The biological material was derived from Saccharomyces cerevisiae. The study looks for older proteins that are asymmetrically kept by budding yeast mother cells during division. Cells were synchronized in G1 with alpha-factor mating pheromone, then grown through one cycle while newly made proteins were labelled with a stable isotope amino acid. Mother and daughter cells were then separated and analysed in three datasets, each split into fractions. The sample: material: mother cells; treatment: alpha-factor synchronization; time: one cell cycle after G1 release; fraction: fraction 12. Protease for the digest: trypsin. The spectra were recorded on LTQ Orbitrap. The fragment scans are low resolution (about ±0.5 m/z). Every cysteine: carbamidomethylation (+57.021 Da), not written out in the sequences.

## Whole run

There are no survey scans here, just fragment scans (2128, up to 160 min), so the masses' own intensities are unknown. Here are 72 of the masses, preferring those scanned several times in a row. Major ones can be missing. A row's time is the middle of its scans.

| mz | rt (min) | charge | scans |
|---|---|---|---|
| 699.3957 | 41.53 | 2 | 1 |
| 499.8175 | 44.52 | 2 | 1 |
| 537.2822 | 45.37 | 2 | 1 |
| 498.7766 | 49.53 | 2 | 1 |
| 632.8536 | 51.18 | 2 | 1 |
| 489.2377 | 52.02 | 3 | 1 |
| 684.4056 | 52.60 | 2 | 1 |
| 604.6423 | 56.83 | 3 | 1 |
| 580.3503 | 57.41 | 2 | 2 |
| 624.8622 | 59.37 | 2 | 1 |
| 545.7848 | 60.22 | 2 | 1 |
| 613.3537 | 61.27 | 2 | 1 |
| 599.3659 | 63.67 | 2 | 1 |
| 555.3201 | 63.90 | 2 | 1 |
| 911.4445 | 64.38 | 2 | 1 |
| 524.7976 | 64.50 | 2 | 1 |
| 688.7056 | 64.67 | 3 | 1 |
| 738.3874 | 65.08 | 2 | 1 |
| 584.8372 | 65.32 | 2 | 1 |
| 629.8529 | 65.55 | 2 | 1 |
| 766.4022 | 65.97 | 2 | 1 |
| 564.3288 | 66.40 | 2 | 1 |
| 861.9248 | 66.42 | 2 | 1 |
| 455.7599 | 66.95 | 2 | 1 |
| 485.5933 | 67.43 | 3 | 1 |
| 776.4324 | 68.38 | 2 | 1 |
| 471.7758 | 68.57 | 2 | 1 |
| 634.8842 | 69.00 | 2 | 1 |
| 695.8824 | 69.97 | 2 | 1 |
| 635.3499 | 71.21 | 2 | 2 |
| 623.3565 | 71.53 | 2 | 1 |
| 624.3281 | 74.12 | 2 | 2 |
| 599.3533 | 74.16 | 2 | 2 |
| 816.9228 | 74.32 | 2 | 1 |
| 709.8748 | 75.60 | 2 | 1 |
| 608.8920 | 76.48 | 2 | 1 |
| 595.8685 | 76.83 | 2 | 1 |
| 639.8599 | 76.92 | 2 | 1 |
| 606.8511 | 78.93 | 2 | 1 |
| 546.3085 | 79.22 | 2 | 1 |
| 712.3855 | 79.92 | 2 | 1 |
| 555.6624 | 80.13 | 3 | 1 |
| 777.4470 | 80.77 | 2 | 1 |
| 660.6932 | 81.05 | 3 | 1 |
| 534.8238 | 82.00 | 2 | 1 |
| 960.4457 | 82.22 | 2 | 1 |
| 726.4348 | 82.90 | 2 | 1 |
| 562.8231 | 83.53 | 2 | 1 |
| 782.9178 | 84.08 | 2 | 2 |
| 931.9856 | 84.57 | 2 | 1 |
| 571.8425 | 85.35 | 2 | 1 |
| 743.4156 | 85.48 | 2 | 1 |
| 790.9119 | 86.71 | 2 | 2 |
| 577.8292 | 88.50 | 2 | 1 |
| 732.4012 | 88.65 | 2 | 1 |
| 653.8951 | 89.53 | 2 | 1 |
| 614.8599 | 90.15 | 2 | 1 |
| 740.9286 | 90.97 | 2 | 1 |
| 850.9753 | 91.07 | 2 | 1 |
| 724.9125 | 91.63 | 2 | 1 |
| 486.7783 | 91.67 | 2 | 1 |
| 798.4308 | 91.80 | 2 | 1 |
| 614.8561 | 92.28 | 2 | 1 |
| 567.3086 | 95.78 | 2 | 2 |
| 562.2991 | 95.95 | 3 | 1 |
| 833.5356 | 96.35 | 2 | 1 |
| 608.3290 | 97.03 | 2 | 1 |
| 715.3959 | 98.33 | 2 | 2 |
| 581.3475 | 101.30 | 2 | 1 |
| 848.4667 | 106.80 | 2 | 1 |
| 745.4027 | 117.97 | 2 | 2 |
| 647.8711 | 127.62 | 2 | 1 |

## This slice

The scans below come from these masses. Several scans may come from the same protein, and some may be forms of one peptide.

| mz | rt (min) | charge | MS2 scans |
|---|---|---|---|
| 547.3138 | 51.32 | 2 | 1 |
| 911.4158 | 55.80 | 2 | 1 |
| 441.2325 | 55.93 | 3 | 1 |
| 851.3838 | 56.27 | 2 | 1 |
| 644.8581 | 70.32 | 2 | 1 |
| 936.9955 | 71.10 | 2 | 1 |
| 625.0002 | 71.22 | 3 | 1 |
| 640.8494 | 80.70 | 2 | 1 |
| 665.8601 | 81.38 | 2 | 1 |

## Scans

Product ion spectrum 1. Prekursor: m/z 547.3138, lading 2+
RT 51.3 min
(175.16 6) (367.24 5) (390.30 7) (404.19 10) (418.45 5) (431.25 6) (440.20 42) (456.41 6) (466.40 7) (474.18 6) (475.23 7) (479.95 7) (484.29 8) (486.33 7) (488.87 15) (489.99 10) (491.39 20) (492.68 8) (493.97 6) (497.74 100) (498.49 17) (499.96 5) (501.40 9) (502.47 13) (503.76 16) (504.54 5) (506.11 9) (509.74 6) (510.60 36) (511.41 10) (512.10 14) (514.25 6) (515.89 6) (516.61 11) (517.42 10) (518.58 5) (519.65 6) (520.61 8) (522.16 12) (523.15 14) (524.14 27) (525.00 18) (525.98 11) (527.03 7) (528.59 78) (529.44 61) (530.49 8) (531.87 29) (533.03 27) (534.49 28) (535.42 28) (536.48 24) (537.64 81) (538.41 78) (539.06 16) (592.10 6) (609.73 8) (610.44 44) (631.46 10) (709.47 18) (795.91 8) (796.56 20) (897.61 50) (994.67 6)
Proposed peptide: VPTSVLSGAEK(+6.02)
Conf.: high
From: Myosin tail region-interacting protein MTI1 (BBC1, P47068)
Matched peaks:
ion	m/z
b4-H2O	367.24
a5	456.41
b5-H2O	466.40
b5	484.29
y10++	497.74
y6	610.44
y7	709.47
y8	796.56
y9	897.61
y10	994.67

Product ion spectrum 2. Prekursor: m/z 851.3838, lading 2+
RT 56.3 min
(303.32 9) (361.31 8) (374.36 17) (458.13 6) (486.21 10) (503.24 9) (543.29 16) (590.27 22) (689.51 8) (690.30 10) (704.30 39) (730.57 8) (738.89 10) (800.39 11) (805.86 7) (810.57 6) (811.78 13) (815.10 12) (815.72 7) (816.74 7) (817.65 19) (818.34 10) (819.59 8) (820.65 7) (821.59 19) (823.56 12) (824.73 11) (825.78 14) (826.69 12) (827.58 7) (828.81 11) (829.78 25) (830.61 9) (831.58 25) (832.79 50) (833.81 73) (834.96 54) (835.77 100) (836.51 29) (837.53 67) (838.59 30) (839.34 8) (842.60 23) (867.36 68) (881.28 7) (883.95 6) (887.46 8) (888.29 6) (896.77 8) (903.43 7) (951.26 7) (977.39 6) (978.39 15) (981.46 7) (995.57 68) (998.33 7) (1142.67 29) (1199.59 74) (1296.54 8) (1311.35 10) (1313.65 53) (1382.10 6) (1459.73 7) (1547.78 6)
Proposed peptide: GPAYNGFQYNSEAGAR
Conf.: high
From: Biotin--protein ligase (BPL1, P48445)
Matched peaks:
ion	m/z
y3	303.32
a4	361.31
y4	374.36
b5-NH3	486.21
b5 or y5	503.24
b6-NH3	543.29
y6	590.27
b7-H2O	689.51
b7-NH3	690.30
y7	704.30
y13++	738.89
b8-NH3	818.34
p-H2O++	842.60
y8	867.36
y9-H2O	977.39
y9-NH3	978.39
b9-NH3	981.46
y9	995.57
b9	998.33
y10	1142.67
y11	1199.59
y12-NH3	1296.54
y12	1313.65
y13-NH3	1459.73
y14	1547.78

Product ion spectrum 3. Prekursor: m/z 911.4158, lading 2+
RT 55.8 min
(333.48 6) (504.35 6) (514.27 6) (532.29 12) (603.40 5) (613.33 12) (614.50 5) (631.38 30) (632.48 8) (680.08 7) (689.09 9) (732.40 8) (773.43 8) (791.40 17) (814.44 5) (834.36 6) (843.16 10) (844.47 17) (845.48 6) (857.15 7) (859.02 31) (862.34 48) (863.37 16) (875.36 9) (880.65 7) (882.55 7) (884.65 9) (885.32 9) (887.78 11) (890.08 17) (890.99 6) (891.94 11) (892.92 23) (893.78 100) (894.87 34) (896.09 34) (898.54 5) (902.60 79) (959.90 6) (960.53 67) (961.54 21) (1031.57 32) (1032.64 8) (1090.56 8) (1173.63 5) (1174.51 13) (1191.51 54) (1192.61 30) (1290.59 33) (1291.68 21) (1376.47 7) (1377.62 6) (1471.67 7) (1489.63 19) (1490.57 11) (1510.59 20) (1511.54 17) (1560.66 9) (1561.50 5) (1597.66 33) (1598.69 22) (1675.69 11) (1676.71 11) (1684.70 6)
Proposed peptide: HSSGYVCAPMTNAIADK
Conf.: high
From: 3,4-dihydroxy-2-butanone 4-phosphate synthase (RIB3, Q99258)
Matched peaks:
ion	m/z
a5	504.35
b5-H2O	514.27
b5	532.29
a6	603.40
y6-H2O or b6-H2O	613.33
y6	631.38
y6 M+1	632.48
y7	732.40
b7-H2O	773.43
b7	791.40
y16++	843.16
b8-H2O	844.47
b8	862.34
y8	863.37
p-H2O++	902.60
y9	960.53
y9 M+1	961.54
y10	1031.57
y10 M+1	1032.64
b10	1090.56
y11-NH3	1174.51
y11	1191.51
y11 M+1	1192.61
y12	1290.59
y12 M+1	1291.68
b13	1376.47
b13 M+1	1377.62
b14-H2O	1471.67
b14	1489.63
b14 M+1	1490.57
y14	1510.59
y14 M+1	1511.54
b15	1560.66
b15 M+1	1561.50
y15	1597.66
y15 M+1	1598.69
b16	1675.69
b16 M+1	1676.71
y16	1684.70

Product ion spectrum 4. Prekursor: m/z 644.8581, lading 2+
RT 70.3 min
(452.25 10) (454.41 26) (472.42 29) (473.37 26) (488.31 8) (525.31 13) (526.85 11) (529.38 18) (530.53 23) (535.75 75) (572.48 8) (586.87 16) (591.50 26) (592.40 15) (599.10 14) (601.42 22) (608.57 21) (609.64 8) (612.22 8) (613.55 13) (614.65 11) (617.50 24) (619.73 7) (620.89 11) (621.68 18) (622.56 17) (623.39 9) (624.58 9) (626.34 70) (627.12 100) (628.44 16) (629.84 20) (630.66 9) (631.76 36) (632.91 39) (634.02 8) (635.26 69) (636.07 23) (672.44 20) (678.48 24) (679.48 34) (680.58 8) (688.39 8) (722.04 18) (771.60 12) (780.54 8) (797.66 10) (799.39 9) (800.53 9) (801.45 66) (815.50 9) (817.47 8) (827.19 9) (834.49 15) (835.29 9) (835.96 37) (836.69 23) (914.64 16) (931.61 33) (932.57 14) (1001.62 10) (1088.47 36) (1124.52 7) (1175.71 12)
Proposed peptide: ISSSIEFASLTK(+6.02)
Conf.: high
From: D-arabinose dehydrogenase [NAD(P)+] heavy chain (ARA1, P38115)
Matched peaks:
ion	m/z
y4	454.41
b5	488.31
y5	525.31
b6	617.50
y6	672.44
y7	801.45
b8-H2O	817.47
y8	914.64
y9	1001.62
y10	1088.47
y11	1175.71

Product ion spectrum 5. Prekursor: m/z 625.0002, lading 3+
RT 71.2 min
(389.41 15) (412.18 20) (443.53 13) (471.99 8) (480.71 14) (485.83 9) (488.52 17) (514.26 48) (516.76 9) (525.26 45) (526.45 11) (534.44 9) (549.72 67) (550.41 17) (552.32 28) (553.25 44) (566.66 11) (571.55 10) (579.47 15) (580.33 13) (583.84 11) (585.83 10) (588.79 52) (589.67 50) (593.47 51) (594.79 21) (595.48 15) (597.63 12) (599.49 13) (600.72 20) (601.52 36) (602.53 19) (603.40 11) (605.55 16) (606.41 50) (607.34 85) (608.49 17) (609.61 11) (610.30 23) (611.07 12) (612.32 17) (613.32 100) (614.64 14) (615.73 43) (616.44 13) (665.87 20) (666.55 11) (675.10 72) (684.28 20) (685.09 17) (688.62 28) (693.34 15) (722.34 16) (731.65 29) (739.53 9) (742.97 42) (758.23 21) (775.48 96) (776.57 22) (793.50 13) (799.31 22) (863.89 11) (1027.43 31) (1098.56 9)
Proposed peptide: IGVAAICNGGGGASSIVIEK
Conf.: high
From: Acetyl-CoA acetyltransferase (ERG10, P41338)
Matched peaks:
ion	m/z
b5	412.18
y10++	480.71
b11++	485.83
b12++	514.26
b6	525.26
b6 M+1	526.45
b13++	549.72
b14++	593.47
y13++	594.79
y5	601.52
y5 M+1	602.53
y14++	675.10
b16-H2O++	684.28
b16++	693.34
y15++	731.65
b17++	742.97
y7	775.48
y7 M+1	776.57
b8 or b18++	799.31
b19++	863.89
b12	1027.43
b13	1098.56

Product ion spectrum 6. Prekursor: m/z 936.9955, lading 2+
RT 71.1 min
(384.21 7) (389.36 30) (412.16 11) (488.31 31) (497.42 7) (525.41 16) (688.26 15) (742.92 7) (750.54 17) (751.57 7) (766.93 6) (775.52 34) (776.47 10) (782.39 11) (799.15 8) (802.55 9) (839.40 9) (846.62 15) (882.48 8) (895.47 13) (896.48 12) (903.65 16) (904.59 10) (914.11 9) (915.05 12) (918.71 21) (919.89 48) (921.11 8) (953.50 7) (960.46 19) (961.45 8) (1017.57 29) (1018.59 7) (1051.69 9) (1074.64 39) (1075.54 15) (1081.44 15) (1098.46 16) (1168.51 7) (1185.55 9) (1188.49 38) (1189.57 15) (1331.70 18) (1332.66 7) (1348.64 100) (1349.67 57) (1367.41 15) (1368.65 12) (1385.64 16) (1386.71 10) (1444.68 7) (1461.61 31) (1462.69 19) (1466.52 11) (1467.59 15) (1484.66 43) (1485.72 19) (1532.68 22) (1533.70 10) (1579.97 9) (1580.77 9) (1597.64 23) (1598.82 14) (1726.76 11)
Same neutral mass as scan 5, at another charge and at about the same time. Recurring here: scan 5's b5, b6, b13 and y7.
Proposed peptide: IGVAAICNGGGGASSIVIEK
Conf.: high
From: Acetyl-CoA acetyltransferase (ERG10, P41338)
Matched peaks:
ion	m/z
a5	384.21
y3	389.36
b5	412.16
y4	488.31
a6	497.42
b6	525.41
y6	688.26
y16++	766.93
y7	775.52
y7 M+1	776.47
b8-NH3	782.39
y17++	802.55
b9-NH3	839.40
y8	846.62
b10-H2O	895.47
y9	903.65
y9 M+1	904.59
b11-NH3	953.50
y10	960.46
y10 M+1	961.45
y11	1017.57
y11 M+1	1018.59
y12	1074.64
y12 M+1	1075.54
b13-NH3	1081.44
b13	1098.46
b14-NH3	1168.51
b14	1185.55
y13	1188.49
y13 M+1	1189.57
y14-NH3	1331.70
y14-NH3 M+1	1332.66
y14	1348.64
y14 M+1	1349.67
b16	1385.64
b16 M+1	1386.71
y15-NH3	1444.68
y15	1461.61
y15 M+1	1462.69
b17-NH3	1467.59
b17	1484.66
b17 M+1	1485.72
y16	1532.68
y16 M+1	1533.70
b18	1597.64
b18 M+1	1598.82
b19	1726.76

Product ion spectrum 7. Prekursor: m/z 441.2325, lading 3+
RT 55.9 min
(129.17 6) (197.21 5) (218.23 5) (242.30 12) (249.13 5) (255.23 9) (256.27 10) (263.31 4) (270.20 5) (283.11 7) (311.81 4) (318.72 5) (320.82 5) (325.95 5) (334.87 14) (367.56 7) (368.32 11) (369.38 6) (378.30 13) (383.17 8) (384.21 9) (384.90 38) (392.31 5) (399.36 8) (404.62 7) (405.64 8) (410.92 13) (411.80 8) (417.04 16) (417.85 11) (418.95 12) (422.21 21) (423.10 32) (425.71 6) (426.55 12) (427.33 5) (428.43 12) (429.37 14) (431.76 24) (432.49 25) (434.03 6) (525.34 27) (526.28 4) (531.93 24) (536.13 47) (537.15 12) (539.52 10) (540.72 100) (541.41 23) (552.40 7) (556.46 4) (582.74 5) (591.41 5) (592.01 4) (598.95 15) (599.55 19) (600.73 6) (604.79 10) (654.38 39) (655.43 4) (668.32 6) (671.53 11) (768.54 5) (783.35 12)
Proposed peptide: LKPSIEEFCAK
Conf.: high
From: Endonuclease NBR9 (NBR9, Q08954)
Matched peaks:
ion	m/z
y1-H2O	129.17
y2	218.23
b2	242.30
y4++	263.31
b5++	270.20
b6++	334.87
y3	378.30
y6++	392.31
b7++	399.36
y4	525.34
y4 M+1	526.28
b5	539.52
y9++	540.72
y10++	604.79
y5	654.38
y5 M+1	655.43
y6	783.35

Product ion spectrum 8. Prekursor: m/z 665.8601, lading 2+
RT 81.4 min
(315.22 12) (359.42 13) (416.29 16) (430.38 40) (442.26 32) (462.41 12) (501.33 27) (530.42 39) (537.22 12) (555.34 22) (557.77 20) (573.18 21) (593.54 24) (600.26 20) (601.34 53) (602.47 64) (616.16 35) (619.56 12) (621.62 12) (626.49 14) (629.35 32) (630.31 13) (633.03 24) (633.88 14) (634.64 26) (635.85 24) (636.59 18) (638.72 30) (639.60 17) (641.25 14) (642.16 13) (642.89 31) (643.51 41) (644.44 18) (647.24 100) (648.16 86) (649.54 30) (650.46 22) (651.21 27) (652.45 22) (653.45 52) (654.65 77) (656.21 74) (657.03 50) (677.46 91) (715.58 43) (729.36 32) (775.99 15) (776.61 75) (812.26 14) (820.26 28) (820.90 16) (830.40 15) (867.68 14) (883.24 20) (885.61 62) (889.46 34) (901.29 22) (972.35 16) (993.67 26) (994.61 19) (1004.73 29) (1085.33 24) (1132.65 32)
Proposed peptide: ADCVGLLTAAIAR
Conf.: high
From: AP-1 accessory protein LAA1 (LAA1, P39526)
Matched peaks:
ion	m/z
y3	359.42
y4	430.38
y5	501.33
y11++	573.18
y6	602.47
y7	715.58
b7	729.36
b8	830.40
y9	885.61

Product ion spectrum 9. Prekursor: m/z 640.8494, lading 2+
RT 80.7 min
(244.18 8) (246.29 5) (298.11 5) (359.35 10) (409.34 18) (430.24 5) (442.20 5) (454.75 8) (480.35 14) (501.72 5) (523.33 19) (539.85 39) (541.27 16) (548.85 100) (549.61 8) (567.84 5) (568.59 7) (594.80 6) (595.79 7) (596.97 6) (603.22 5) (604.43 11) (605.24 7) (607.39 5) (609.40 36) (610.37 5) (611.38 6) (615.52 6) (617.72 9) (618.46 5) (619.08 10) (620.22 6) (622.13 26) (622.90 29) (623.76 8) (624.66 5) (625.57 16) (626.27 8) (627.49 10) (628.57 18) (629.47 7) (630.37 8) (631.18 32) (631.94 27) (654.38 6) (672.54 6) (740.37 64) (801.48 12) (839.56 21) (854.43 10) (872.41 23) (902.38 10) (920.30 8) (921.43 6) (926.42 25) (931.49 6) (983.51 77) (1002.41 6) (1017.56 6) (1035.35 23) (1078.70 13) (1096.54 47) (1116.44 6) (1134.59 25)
Proposed peptide: AIIGSVMEAYVK
Conf.: high
From: AP-1 accessory protein LAA1 (LAA1, P39526)
Matched peaks:
ion	m/z
y2	246.29
b3	298.11
y3	409.34
b5	442.20
y4	480.35
b6-H2O	523.33
y10-H2O++	539.85
b6	541.27
y10++	548.85
y5	609.40
y5 M+1	610.37
b7-H2O	654.38
b7	672.54
y6	740.37
b8	801.48
y7	839.56
b9-H2O	854.43
b9	872.41
y8	926.42
y9	983.51
b10-H2O	1017.56
b10	1035.35
y10	1096.54
b11-H2O	1116.44
b11	1134.59

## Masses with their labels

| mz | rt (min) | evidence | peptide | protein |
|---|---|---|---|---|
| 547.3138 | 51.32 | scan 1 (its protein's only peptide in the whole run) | VPTSVLSGAEK(+6.02) | BBC1 (rests on one peptide) |
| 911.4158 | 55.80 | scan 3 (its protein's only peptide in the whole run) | HSSGYVCAPMTNAIADK | RIB3 (rests on one peptide) |
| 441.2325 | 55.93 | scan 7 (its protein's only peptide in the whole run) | LKPSIEEFCAK | NBR9 (rests on one peptide) |
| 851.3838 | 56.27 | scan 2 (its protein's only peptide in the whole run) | GPAYNGFQYNSEAGAR | BPL1 (rests on one peptide) |
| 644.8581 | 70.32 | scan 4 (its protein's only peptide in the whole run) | ISSSIEFASLTK(+6.02) | ARA1 (rests on one peptide) |
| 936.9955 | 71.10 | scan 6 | IGVAAICNGGGGASSIVIEK | ERG10 |
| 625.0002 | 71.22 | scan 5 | IGVAAICNGGGGASSIVIEK | ERG10 |
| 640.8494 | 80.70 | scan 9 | AIIGSVMEAYVK | LAA1 |
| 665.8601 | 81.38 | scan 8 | ADCVGLLTAAIAR | LAA1 |

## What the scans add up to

- Scans 8 and 9: 2 peptides of AP-1 accessory protein LAA1 (LAA1, P39526). These scans cover residues 950-962 and 1986-1997 of its 2014 residues.